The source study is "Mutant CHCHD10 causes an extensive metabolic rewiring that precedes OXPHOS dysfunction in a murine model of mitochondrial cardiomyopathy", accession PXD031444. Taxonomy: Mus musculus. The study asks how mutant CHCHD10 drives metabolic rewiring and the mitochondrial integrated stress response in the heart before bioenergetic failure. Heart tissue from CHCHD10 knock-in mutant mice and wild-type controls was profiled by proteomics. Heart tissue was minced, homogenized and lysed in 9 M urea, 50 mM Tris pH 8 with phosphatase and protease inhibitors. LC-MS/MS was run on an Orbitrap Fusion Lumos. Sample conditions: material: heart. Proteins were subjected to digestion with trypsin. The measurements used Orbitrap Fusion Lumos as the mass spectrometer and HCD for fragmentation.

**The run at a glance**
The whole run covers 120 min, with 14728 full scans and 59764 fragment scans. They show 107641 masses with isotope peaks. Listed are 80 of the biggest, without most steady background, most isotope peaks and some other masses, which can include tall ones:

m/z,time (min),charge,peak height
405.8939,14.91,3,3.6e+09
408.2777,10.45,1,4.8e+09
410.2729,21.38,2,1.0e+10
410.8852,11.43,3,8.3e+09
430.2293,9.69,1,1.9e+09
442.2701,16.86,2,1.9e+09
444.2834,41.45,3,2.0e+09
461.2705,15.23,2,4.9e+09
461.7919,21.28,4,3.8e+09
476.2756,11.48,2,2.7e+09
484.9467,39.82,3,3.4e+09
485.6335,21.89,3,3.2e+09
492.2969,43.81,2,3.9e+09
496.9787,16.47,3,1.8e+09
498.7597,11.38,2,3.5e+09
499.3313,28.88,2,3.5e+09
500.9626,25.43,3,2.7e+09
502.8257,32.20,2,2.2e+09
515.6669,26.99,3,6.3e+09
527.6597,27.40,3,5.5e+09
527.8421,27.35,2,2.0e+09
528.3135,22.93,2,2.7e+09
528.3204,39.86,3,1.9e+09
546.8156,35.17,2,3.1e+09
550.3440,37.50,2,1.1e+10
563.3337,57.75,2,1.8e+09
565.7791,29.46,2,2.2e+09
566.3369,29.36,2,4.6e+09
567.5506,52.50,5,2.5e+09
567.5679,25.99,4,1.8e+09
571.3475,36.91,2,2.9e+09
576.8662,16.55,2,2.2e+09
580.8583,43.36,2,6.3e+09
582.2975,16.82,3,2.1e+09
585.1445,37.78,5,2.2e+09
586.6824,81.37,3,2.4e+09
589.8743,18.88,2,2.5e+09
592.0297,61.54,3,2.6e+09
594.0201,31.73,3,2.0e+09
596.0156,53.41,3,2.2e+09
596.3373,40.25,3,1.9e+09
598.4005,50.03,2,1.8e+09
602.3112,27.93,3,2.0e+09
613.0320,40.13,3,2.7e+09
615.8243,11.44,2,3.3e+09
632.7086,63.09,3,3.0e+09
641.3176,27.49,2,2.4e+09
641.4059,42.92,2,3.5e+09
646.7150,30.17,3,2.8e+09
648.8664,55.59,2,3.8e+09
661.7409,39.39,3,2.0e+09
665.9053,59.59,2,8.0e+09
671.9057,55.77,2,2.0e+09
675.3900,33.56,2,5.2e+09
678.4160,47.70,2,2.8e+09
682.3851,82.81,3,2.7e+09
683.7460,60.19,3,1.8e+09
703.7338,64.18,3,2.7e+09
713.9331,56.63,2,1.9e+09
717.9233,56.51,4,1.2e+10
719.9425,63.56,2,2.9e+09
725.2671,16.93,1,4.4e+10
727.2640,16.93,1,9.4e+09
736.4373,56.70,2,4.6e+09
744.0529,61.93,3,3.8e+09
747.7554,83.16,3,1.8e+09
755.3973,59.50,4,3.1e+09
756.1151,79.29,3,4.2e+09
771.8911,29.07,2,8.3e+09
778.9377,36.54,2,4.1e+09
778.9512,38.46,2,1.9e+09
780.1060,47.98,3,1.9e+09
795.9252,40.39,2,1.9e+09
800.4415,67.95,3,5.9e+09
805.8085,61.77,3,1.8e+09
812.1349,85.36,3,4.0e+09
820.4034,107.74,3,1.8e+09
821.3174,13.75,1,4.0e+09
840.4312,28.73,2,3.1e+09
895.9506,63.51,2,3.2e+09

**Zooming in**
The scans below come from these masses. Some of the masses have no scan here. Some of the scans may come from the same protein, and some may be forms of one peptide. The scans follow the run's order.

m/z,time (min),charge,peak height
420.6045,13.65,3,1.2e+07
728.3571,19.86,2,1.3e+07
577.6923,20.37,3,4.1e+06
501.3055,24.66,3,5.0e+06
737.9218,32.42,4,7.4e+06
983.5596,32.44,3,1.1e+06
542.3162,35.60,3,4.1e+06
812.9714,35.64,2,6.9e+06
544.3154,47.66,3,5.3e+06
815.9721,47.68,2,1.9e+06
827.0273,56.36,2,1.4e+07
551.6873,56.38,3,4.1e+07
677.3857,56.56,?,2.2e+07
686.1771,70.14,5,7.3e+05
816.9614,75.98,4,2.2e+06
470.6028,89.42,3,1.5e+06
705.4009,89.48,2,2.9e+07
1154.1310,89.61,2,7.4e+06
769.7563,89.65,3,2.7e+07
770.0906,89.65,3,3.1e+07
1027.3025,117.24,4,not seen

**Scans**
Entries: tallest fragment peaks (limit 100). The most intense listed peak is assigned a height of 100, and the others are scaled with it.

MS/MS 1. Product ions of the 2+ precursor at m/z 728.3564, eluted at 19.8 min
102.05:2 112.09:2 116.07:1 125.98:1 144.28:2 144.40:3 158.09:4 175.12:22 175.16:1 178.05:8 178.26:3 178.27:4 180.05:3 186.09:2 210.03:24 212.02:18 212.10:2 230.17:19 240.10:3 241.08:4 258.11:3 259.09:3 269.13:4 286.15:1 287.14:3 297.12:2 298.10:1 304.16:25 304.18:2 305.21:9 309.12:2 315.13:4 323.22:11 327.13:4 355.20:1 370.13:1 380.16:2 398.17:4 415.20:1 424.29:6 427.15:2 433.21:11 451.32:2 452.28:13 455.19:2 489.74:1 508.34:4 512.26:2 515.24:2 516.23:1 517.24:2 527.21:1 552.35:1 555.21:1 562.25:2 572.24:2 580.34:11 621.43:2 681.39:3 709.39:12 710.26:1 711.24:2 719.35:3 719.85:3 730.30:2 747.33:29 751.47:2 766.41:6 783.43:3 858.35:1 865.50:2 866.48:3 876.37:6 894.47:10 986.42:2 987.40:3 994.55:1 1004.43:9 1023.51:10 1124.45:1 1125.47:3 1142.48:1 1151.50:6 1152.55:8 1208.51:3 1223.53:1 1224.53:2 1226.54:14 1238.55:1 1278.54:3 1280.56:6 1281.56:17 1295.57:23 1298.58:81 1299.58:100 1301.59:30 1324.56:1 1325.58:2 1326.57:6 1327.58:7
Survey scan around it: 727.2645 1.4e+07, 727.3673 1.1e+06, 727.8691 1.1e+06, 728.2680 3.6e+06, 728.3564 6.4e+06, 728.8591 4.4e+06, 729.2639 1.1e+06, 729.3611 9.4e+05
Peak annotations: y1 +R (175.12), y2 +E (304.16), y3 +E (433.21), y4 +E (562.25), y6 +GQ (747.33), y7 +E (876.37), y8 +Q (1004.43), b1 +(+304.21)-F (452.28), b2 +Q (580.34), b3 +E (709.39), b4 +G (766.41), b5 +Q (894.47), b6 +E (1023.51), b7 +E (1152.55), y1-NH3 (158.09), y2-H2O (286.15), y2-NH3 (287.14), y3-H2O (415.20), y6-NH3 (730.30), y7-H2O (858.35), y8-H2O (986.42), y8-NH3 (987.40), a1 (424.29), a2 (552.35), a3 (681.39), prec-H2O 2+ (719.35), prec-NH3 2+ (719.85), internal QEG-H2O (297.12), internal QEG (315.13), imm E (102.05), imm R-NH3 (112.09), tag ion (305.21)
First choice: (+304.21)-FQEGQEEER
ID confidence: 99%
Next best: n/a

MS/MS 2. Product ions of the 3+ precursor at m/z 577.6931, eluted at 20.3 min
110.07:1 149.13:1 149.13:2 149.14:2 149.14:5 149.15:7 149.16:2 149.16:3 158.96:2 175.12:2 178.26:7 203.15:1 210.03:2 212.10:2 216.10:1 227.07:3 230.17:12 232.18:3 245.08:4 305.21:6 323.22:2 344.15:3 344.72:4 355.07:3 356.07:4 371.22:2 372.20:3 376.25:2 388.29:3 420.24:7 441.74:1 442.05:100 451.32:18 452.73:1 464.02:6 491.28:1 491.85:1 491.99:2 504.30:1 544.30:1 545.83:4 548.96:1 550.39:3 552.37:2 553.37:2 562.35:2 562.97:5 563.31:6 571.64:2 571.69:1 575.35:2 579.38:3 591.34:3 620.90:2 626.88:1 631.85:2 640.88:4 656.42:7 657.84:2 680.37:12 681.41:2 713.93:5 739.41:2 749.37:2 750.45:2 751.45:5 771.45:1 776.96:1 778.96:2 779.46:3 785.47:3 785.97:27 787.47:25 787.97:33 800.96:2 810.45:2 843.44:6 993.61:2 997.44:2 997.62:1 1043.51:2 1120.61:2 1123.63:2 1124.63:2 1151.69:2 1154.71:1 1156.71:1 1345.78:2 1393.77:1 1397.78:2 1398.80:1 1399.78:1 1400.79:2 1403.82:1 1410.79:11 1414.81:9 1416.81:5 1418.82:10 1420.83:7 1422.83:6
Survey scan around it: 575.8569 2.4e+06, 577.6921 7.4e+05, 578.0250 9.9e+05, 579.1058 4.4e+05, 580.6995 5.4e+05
Peak annotations: y1 +K(+304.21) (451.32), y2 +V (550.39), y3 2+ +K(+304.21) (491.85), y6 2+ +SGN (620.90), y7 2+ +A (656.42), b1 +(+304.21)-D (420.24), b2 +A (491.28), b5 +SGN (749.37), b6 2+ +K(+304.21) (591.34), b7 2+ +V (640.88), prec-H2O 3+ (571.69), tag ion (305.21)
First choice: (+304.21)-DASGNK(+304.21)VK(+304.21)
ID confidence: 60%
Next best: n/a

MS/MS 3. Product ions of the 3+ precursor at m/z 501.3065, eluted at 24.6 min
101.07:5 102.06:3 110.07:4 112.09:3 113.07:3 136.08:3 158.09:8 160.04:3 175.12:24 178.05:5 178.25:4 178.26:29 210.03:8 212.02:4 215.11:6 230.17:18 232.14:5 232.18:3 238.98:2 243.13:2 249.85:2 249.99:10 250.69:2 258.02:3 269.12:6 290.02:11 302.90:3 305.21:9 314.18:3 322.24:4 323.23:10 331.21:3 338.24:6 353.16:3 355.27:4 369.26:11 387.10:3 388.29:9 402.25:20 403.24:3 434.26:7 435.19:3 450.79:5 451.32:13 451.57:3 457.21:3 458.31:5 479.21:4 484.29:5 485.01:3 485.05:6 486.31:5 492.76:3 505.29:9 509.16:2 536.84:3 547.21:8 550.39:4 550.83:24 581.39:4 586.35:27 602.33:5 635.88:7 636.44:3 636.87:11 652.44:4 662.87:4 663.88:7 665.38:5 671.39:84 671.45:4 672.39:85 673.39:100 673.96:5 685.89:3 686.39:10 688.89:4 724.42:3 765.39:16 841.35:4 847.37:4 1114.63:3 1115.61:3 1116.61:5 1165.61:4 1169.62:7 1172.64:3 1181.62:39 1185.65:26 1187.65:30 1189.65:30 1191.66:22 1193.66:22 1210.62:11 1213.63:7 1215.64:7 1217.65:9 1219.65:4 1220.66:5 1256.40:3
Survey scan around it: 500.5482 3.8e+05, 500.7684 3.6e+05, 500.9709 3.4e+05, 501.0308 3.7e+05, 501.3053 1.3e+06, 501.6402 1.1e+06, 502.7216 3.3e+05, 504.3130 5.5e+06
Peak annotations: y1 +R (175.12), y2 +G (232.14), y3 +V (331.21), y4 +A (402.25), y6 +AE (602.33), y7 +Y (765.39), b1 2+ +(+304.21)-K(+304.21) (369.26), b2 2+ +Y (450.79), b3 2+ +A (486.31), b4 2+ +E (550.83), b5 2+ +A (586.35), b6 2+ +V (635.88), y1-NH3 (158.09), y2-NH3 (215.11), y3-NH3 (314.18), imm E (102.06), imm R-NH3 (112.09), imm Y (136.08), tag ion (305.21)
First choice: (+304.21)-K(+304.21)YAEAVGR
ID confidence: 99%
Next best: n/a

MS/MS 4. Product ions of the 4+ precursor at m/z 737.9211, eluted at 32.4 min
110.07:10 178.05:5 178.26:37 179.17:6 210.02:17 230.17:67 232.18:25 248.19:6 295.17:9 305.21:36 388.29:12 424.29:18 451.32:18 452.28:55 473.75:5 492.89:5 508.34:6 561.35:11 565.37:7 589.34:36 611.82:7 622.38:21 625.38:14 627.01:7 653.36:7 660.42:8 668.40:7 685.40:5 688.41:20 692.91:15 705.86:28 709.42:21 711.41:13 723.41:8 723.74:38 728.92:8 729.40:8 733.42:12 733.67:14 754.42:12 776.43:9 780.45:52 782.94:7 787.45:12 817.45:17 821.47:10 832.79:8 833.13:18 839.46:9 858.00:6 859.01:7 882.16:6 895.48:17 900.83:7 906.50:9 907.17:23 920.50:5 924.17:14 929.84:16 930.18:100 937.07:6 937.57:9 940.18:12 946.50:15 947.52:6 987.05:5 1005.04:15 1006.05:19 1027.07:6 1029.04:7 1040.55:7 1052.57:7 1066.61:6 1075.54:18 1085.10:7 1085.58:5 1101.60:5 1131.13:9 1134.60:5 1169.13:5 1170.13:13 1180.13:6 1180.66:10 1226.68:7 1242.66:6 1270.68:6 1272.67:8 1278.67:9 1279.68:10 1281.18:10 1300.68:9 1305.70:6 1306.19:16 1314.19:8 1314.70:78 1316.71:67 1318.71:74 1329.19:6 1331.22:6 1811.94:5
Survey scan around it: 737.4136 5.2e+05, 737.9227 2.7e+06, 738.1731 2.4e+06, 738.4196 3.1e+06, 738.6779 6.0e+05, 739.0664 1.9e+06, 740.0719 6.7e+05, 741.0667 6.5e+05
Peak annotations: y1 +K(+304.21) (451.32), y2 +N (565.37), y3 +G (622.38), y4 +S (709.42), y5 +A (780.45), y6 +D (895.48), y8 2+ +GK(+304.21) (692.91), y10 2+ +GK(+304.21) (937.57), y10 3+ (625.38), y11 3+ +E (668.40), y12 2+ +E (1066.61), y12 3+ (711.41), y13 2+ +E (1131.13), y13 3+ (754.42), y14 2+ +V (1180.66), y14 3+ (787.45), y15 3+ +H (833.13), b1 +(+304.21)-F (452.28), b2 +H (589.34), b2 2+ (295.17), b3 +V (688.41), b4 +E (817.45), b5 +E (946.50), b5 2+ (473.75), b6 +E (1075.54), b8 2+ +GK(+304.21) (782.94), b10 3+ +GK(+304.21) (685.40), b11 2+ +D (1085.10), b11 3+ (723.74), b13 3+ +AS (776.43), a1 (424.29), a2 (561.35), a3 (660.42), prec-H2O 4+ (733.42), prec-NH3 4+ (733.67), imm H (110.07), tag ion (305.21)
First choice: (+304.21)-FHVEEEGK(+304.21)GK(+304.21)DASGNK(+304.21)
ID confidence: 99%
Next best: n/a

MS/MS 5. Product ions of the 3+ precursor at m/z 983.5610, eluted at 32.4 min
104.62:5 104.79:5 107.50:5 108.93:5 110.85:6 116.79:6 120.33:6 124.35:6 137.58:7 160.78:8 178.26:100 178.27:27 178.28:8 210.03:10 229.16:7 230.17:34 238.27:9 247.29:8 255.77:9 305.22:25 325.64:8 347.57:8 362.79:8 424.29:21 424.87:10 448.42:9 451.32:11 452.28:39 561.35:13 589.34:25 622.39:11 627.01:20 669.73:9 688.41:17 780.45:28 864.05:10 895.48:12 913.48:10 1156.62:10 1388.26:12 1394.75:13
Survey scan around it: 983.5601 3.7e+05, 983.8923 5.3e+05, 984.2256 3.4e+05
Same neutral mass as scan 4, in a different charge state and at about the same time. Recurring here: scan 4's b1, b2, b3, y1, y3, y5 and y6.
Peak annotations: y1 +K(+304.21) (451.32), y3 +GN (622.39), y5 +AS (780.45), y6 +D (895.48), b1 +(+304.21)-F (452.28), b2 +H (589.34), b3 +V (688.41), a1 (424.29), a2 (561.35), tag ion (305.22)
First choice: (+304.21)-FHVEEEGK(+304.21)GK(+304.21)DASGNK(+304.21)
ID confidence: 90%
Next best: n/a

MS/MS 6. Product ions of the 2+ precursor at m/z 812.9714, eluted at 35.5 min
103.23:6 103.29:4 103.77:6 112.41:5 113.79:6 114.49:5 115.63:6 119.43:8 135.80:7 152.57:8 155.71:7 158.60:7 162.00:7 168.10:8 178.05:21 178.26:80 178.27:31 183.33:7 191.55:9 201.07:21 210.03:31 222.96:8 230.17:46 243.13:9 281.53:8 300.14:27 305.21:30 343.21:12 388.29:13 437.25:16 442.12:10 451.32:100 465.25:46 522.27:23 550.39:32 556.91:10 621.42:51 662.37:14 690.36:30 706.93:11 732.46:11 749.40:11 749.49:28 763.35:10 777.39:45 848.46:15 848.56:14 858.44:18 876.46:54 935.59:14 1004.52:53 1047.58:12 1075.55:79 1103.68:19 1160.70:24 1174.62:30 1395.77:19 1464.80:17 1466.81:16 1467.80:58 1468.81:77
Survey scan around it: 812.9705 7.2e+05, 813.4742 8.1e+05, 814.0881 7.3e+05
Peak annotations: y1 +K(+304.21) (451.32), y2 +V (550.39), y3 +A (621.42), y4 +Q (749.49), y5 +V (848.56), y6 +S (935.59), y8 +PA (1103.68), y9 +G (1160.70), b1 +(+304.21)-C(+57.02) (465.25), b2 +G (522.27), b4 +PA (690.36), b5 +S (777.39), b6 +V (876.46), b7 +Q (1004.52), b8 +A (1075.55), b9 +V (1174.62), y4-NH3 (732.46), b6-H2O (858.44), a1 (437.25), a4 (662.37), a5 (749.40), a6 (848.46), tag ion (305.21)
First choice: (+304.21)-C(+57.02)GPASVQAVK(+304.21)
ID confidence: 99%
Next best: n/a

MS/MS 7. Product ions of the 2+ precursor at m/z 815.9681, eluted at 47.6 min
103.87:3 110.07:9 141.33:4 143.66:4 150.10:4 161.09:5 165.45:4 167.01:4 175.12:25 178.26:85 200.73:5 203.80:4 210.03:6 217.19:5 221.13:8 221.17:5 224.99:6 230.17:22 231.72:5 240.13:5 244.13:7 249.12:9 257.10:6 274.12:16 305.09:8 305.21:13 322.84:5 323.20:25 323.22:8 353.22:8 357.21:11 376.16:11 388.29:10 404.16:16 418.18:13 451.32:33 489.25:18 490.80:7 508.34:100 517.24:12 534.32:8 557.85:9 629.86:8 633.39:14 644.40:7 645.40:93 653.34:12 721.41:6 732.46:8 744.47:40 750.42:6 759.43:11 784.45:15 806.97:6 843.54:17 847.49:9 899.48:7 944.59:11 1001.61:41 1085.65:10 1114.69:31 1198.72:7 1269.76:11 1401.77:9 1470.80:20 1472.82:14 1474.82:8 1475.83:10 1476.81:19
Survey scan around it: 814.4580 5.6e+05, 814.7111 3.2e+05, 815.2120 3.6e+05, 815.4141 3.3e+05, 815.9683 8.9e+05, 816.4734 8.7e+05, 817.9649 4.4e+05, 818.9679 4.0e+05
Peak annotations: y1 +K(+304.21) (451.32), y2 +G (508.34), y3 +H (645.40), y4 +V (744.47), y5 +V (843.54), y6 +T (944.59), y7 +G (1001.61), y8 +L (1114.69), y8 2+ (557.85), y12 2+ (759.43), b2 +LC(+57.02) (274.12), b4 +SG (418.18), b5 +V (517.24), y12-H2O 2+ (750.42), a5 (489.25), internal SGV (244.13), internal C(+57.02)SG (305.09), internal SGVL (357.21), internal C(+57.02)SGV (404.16), imm H (110.07), tag ion (305.21)
First choice: LC(+57.02)SGVLGTVVHGK(+304.21)
ID confidence: 99%
Next best: n/a

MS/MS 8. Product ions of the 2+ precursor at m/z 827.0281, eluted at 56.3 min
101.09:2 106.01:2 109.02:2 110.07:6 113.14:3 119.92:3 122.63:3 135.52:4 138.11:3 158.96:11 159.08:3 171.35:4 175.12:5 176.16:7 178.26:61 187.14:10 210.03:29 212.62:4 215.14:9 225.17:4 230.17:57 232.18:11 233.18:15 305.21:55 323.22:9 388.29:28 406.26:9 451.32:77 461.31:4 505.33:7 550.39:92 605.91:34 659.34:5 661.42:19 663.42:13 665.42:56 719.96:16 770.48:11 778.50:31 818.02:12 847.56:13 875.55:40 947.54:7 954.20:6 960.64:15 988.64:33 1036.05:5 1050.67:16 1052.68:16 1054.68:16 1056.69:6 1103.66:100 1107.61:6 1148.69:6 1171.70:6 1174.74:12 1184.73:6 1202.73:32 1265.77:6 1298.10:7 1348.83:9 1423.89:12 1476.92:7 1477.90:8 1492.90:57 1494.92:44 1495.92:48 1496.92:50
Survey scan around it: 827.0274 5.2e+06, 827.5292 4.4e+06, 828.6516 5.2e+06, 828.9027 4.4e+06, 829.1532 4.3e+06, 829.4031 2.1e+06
Peak annotations: y1 +K(+304.21) (451.32), y2 +V (550.39), y3 +D (665.42), y4 +L (778.50), y5 2+ +K(+304.21) (605.91), y6 2+ +D (663.42), y7 2+ +L (719.96), y8 2+ +T (770.48), b2 +LT (215.14), b5 +LDK(+304.21) (875.55), b6 +L (988.64), b7 +D (1103.66), b8 +V (1202.73), b8-H2O (1184.73), a2 (187.14), a5 (847.56), a6 (960.64), a8 (1174.74), prec-H2O 2+ (818.02), internal LDK(+304.21) (661.42), tag ion (305.21)
First choice: LTLDK(+304.21)LDVK(+304.21)
ID confidence: 99%
Next best: n/a

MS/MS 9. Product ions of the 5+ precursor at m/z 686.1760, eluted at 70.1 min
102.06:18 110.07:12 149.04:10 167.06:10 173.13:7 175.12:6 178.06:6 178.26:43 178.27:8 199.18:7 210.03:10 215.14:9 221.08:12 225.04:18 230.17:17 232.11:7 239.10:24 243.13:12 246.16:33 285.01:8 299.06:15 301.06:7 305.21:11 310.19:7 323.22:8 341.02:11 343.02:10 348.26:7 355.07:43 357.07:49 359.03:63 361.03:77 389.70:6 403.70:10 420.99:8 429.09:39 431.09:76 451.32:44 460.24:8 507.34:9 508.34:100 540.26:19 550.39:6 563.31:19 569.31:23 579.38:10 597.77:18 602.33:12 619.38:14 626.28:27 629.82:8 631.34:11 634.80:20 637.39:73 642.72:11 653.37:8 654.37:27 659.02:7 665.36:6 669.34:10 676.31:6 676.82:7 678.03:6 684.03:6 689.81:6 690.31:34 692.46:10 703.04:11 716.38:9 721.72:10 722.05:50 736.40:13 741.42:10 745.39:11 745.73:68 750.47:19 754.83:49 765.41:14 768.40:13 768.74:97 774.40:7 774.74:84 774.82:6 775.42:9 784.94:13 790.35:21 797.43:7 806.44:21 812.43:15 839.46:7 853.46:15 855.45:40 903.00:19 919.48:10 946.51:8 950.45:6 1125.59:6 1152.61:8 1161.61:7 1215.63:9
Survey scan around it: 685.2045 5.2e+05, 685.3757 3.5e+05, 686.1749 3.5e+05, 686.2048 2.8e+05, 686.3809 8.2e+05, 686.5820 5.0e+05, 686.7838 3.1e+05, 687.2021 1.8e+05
Peak annotations: y1 +K(+304.21) (451.32), y2 +G (508.34), y3 +E (637.39), y4 +L (750.47), b5 (950.45), b7 2+ +K(+304.21)V (741.42), b8 2+ +S (784.94), b9 2+ +H (853.46), b9 3+ (569.31), b10 2+ +V (903.00), b10 3+ (602.33), b11 2+ +S (946.51), b11 3+ (631.34), b13 3+ +TG (684.03), b14 3+ +G (703.04), b15 3+ +G (722.05), b16 3+ +A (745.73), b17 2+ +S (1161.61), b17 3+ (774.74), b18 3+ +L (812.43), b19 3+ +E (855.45), y3-H2O (619.38), y3-H2O 2+ (310.19), b17-H2O 2+ (1152.61), imm E (102.06), imm H (110.07), tag ion (305.21)
First choice: (+304.21)-WNTEDK(+304.21)VSHVSTGGGASLELLEGK(+304.21)
ID confidence: 90%
Next best: n/a

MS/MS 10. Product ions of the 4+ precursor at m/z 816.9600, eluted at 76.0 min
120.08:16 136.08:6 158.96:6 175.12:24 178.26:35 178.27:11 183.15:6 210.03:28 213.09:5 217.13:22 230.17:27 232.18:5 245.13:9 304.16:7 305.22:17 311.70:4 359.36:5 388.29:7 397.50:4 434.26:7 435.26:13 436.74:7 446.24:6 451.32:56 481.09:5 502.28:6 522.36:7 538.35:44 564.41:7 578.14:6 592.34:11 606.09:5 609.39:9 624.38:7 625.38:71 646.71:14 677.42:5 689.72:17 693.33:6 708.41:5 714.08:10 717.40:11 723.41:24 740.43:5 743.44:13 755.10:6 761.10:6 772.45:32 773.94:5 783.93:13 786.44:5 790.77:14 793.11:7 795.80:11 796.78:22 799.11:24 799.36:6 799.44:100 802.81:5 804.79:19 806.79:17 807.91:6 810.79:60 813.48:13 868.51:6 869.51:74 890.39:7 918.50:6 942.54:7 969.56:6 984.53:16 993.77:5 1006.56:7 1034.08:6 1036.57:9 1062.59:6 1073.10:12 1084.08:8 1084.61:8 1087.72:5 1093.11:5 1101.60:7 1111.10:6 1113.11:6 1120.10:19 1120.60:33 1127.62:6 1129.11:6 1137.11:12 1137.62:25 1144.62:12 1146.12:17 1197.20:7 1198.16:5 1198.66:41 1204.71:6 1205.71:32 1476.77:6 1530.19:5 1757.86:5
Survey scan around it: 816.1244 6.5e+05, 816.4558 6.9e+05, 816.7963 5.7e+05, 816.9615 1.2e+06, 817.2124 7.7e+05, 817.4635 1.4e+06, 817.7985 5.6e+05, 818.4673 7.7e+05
Peak annotations: y1 +K(+304.21) (451.32), y2 +S (538.35), y3 +S (625.38), y4 +F (772.45), y5 +P (869.51), y5 2+ (435.26), y6 +D (984.53), y8 +TL (1198.66), b1 +(+304.21)-E (434.26), b8 2+ (969.56), b8 3+ (646.71), b9 2+ +E (1034.08), b9 3+ (689.72), b10 2+ +T (1084.61), b10 3+ (723.41), b11 3+ +L (761.10), b12 3+ +D (799.44), imm F (120.08), tag ion (305.22)
First choice: (+304.21)-EFK(+304.21)K(+304.21)ESFEETLDPFSSK(+304.21)
ID confidence: 99%
Next best: n/a

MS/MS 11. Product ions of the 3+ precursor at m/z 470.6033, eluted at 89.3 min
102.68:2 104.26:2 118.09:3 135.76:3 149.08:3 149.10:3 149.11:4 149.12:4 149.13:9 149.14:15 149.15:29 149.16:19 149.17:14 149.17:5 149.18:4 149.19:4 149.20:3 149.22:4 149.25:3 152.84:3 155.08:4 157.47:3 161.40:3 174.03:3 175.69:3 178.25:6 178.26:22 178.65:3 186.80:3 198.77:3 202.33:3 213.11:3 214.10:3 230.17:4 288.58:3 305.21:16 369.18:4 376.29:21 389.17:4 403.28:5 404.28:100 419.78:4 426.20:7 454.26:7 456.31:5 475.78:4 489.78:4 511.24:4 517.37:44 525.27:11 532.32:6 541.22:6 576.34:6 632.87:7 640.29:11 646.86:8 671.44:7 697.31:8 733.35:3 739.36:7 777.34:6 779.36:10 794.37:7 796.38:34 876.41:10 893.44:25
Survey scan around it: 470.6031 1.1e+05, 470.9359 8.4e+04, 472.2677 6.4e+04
Peak annotations: y1 +V (118.09), y6 (640.29), y7 +V (739.36), y8 +G (796.38), y9 +P (893.44), b1 +(+304.21)-V (404.28), b2 +L (517.37), b4 +PG (671.44), y8-NH3 (779.36), y9-NH3 (876.41), a1 (376.29), internal PG (155.08), tag ion (305.21)
First choice: (+304.21)-VLPGVDALSNV with a sodium ion in place of a proton (+21.982 Da); the site is not settled
ID confidence: 90%
Next best: n/a

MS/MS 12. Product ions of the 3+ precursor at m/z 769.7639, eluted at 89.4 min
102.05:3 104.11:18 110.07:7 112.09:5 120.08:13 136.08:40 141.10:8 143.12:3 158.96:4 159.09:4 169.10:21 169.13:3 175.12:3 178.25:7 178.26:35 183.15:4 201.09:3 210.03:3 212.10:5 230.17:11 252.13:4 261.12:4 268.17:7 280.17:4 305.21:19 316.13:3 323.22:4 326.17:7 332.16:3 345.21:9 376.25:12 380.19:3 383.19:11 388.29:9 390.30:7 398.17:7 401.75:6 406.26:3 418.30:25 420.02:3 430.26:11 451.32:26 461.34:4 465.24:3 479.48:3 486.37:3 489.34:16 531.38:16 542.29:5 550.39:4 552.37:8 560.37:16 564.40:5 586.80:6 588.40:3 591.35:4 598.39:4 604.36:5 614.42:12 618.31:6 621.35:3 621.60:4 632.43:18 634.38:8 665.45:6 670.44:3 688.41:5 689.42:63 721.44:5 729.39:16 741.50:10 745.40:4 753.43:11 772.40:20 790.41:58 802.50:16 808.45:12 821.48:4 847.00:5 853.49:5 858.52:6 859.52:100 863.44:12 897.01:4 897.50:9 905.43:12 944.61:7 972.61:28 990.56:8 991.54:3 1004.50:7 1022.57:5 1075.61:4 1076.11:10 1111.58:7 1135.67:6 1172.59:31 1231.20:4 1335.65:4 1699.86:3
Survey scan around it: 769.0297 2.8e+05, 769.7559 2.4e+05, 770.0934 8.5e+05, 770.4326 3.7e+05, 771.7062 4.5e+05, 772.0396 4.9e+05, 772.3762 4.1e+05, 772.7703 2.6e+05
Peak annotations: y1 +K(+304.21) (451.32), b1 +(+304.21)-L (418.30), b2 +A (489.34), b3 +A (560.37), b4 +E (689.42), b6 +GI (859.52), b8 +YI (1135.67), a1 (390.30), a2 (461.34), imm E (102.05), imm Y (136.08), tag ion (305.21)
First choice: (+304.21)-LAAEGIYINMNAYQK(+304.21)
ID confidence: 70%
Next best: (+304.21)-LAAEIGYINMNAYQK(+304.21) 15%
These differ by one swap of neighbours.

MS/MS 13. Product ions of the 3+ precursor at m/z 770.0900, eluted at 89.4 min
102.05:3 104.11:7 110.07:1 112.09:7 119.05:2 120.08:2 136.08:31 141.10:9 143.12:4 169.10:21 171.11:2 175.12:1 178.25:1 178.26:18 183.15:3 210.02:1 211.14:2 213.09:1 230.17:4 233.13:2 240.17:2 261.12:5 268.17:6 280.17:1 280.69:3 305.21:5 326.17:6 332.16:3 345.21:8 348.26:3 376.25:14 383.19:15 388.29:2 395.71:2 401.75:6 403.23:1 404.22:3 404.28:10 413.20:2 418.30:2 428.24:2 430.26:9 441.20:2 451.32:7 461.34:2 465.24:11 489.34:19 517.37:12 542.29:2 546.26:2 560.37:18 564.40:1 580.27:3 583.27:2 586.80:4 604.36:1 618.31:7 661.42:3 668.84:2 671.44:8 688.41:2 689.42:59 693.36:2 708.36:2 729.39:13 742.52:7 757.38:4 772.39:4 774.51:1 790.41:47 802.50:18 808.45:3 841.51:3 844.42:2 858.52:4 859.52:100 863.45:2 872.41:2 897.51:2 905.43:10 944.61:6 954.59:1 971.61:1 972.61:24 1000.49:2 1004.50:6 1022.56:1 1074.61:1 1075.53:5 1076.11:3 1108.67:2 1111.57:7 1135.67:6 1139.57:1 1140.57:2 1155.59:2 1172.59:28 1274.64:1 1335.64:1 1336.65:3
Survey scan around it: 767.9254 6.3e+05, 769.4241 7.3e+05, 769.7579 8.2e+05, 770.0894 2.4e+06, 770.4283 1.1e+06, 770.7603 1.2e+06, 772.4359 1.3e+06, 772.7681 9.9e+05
Peak annotations: y1 +K(+304.21) (451.32), b1 +(+304.21)-L (418.30), b2 +A (489.34), b3 +A (560.37), b4 +E (689.42), b6 +GI (859.52), b8 +YI (1135.67), b6-H2O (841.51), a2 (461.34), a4 (661.42), imm E (102.05), imm Y (136.08), tag ion (305.21)
First choice: (+304.21)-LAAEGIYIN(+0.98)MNAYQK(+304.21)
ID confidence: 30%
Next best: (+304.21)-LAAEGIYINMN(+0.98)AYQK(+304.21) 20%; (+304.21)-LAAEGIYINMNAYQK(+304.21) at M+1 20%; (+304.21)-LAAEGIYINMNAYQ(+0.98)K(+304.21) 10%
Deamidation and a 13C precursor both add about 1 Da.

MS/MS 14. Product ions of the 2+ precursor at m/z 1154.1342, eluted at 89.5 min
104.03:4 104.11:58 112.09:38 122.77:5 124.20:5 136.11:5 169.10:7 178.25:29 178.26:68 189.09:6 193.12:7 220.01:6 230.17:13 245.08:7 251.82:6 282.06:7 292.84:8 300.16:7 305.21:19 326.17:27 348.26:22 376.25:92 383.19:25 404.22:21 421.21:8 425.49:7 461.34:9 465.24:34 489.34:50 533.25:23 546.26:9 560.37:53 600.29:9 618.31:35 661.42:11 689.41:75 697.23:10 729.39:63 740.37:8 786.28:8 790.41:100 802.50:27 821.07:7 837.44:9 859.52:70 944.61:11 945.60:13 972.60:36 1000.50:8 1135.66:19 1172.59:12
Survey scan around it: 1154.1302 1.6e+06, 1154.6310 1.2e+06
Peak annotations: y7 (1172.59), b2 +(+304.21)-LA (489.34), b3 +A (560.37), b4 +E (689.41), b6 +GI (859.52), b8 +YI (1135.66), a2 (461.34), a4 (661.42), internal EGI (300.16), tag ion (305.21)
First choice: (+304.21)-LAAEGIYINMNAYQK(+304.21)
ID confidence: 40%
Next best: n/a

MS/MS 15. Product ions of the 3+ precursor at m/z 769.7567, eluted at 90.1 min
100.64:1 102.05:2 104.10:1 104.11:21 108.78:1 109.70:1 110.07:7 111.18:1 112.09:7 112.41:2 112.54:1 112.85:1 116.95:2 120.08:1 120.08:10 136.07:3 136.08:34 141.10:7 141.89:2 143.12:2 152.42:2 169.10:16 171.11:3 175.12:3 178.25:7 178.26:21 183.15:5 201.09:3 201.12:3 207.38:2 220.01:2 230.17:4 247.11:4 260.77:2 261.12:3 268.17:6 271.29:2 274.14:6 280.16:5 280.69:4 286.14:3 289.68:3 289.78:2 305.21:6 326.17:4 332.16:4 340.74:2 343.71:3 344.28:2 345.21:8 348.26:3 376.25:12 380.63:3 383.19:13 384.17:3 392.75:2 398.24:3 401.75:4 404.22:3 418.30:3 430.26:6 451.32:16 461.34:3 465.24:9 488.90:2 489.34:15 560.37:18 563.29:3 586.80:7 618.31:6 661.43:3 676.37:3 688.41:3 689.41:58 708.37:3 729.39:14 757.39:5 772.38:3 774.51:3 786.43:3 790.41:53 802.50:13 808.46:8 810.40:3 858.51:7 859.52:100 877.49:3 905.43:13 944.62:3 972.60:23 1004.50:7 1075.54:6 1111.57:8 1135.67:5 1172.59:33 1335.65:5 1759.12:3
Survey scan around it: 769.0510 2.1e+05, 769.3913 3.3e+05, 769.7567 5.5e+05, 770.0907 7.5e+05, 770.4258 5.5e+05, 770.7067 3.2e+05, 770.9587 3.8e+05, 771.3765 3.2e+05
Peak annotations: y1 +K(+304.21) (451.32), b1 +(+304.21)-L (418.30), b2 +A (489.34), b3 +A (560.37), b4 +E (689.41), b6 +GI (859.52), b8 +YI (1135.67), a2 (461.34), imm E (102.05), imm Y (136.08), tag ion (305.21)
First choice: (+304.21)-LAAEGIYINMNAYQK(+304.21)
ID confidence: 55%
Next best: (+304.21)-LAAEIGYINMNAYQK(+304.21) 10%
These differ by one swap of neighbours.

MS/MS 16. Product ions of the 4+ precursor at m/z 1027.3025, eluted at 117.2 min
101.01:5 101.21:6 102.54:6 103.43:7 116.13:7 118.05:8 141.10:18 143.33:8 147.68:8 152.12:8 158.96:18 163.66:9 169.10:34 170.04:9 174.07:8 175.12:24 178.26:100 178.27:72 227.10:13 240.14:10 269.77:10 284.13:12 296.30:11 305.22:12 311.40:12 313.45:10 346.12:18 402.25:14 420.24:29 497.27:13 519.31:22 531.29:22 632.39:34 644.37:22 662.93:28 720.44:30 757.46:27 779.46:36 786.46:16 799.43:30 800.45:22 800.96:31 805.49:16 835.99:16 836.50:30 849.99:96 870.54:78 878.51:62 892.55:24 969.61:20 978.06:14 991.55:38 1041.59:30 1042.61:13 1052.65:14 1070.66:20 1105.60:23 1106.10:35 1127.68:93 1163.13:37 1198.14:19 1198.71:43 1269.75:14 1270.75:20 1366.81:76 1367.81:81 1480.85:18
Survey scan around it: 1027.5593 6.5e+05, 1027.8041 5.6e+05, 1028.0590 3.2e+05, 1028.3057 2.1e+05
Peak annotations: y1 +R (175.12), y3 +NL (402.25), y4 +E (531.29), y5 +L (644.37), y6 +L (757.46), y7 +I (870.54), y8 +V (969.61), y9 +T (1070.66), y10 +G (1127.68), y11 +A (1198.71), y12 +A (1269.75), y13 +P (1366.81), y14 +N (1480.85), b1 +(+304.21)-D (420.24), b2 +V (519.31), b3 +L (632.39), b4 +F (779.46), b5 +L (892.55), b6 2+ +K(+304.21) (662.93), b7 2+ +D (720.44), b8 2+ +C(+57.02) (800.45), b9 2+ +V (849.99), b10 2+ +G (878.51), b12 2+ +PE (991.55), b14 2+ +VE (1105.60), b16 2+ +NA (1198.14), y9-H2O (1052.65), internal PA-CO (141.10), internal PA (169.10), internal PE (227.10), internal PAA (240.14), internal GPE (284.13), internal NAC(+57.02) (346.12), internal PAAGTV (497.27), tag ion (305.22), b8 2+ 13C (800.96), b14 2+ 13C (1106.10), y12 13C (1270.75), y13 13C (1367.81)
First choice: (+304.21)-DVLFLK(+304.21)DC(+57.02)VGPEVENAC(+57.02)ANPAAGTVILLENLR
ID confidence: 99%
Next best: n/a

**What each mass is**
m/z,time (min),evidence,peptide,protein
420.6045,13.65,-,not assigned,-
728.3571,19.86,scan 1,(+304.21)-FQEGQEEER,F13a1
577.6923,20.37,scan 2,(+304.21)-DASGNK(+304.21)VK(+304.21) (uncertain),"Pgk1, if the peptide is right"
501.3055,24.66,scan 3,(+304.21)-K(+304.21)YAEAVGR,Pgk1
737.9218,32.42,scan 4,(+304.21)-FHVEEEGK(+304.21)GK(+304.21)DASGNK(+304.21),Pgk1
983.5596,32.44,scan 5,(+304.21)-FHVEEEGK(+304.21)GK(+304.21)DASGNK(+304.21),Pgk1
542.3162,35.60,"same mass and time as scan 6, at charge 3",(+304.21)-C(+57.02)GPASVQAVK(+304.21),F13a1
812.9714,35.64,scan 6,(+304.21)-C(+57.02)GPASVQAVK(+304.21),F13a1
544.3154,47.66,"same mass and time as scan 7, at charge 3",LC(+57.02)SGVLGTVVHGK(+304.21),Mtch2
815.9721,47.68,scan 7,LC(+57.02)SGVLGTVVHGK(+304.21),Mtch2
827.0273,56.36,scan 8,LTLDK(+304.21)LDVK(+304.21),Pgk1
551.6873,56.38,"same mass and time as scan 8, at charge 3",LTLDK(+304.21)LDVK(+304.21),Pgk1
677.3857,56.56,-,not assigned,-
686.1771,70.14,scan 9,(+304.21)-WNTEDK(+304.21)VSHVSTGGGASLELLEGK(+304.21),Pgk1
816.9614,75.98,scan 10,(+304.21)-EFK(+304.21)K(+304.21)ESFEETLDPFSSK(+304.21),F13a1
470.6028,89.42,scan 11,(+304.21)-VLPGVDALSNV + a sodium ion in place of a proton (+21.982 Da) (site open),Pgk1
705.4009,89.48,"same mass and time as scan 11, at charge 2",(+304.21)-VLPGVDALSNV with a sodium ion in place of a proton (+21.982 Da) (unlocalised),Pgk1
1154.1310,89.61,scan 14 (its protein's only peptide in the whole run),(+304.21)-LAAEGIYINMNAYQK(+304.21) (only a guess),"Catsperg1 (or a close relative), if the peptide is right (rests on one peptide)"
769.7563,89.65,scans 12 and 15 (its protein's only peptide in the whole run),(+304.21)-LAAEGIYINMNAYQK(+304.21) (uncertain),"Catsperg1 (or a close relative), if the peptide is right (rests on one peptide)"
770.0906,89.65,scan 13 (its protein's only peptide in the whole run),(+304.21)-LAAEGIYIN(+0.98)MNAYQK(+304.21) (uncertain),Catsperg1 (or a close relative) (rests on one peptide)
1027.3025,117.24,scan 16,(+304.21)-DVLFLK(+304.21)DC(+57.02)VGPEVENAC(+57.02)ANPAAGTVILLENLR,Pgk1

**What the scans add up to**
- Scans 1, 6 and 10: 3 peptides of Coagulation factor XIII A chain (F13a1, Q8BH61). These scans cover residues 410-419, 484-492 and 568-584 of its 732 residues.
- Scans 3, 4, 5, 8, 9, 11 and 16: 6 peptides of Phosphoglycerate kinase 1 (Pgk1, P09411). These scans cover residues 7-15, 92-139, 323-330 and 383-417 of its 417 residues. Scan 2 may belong here too.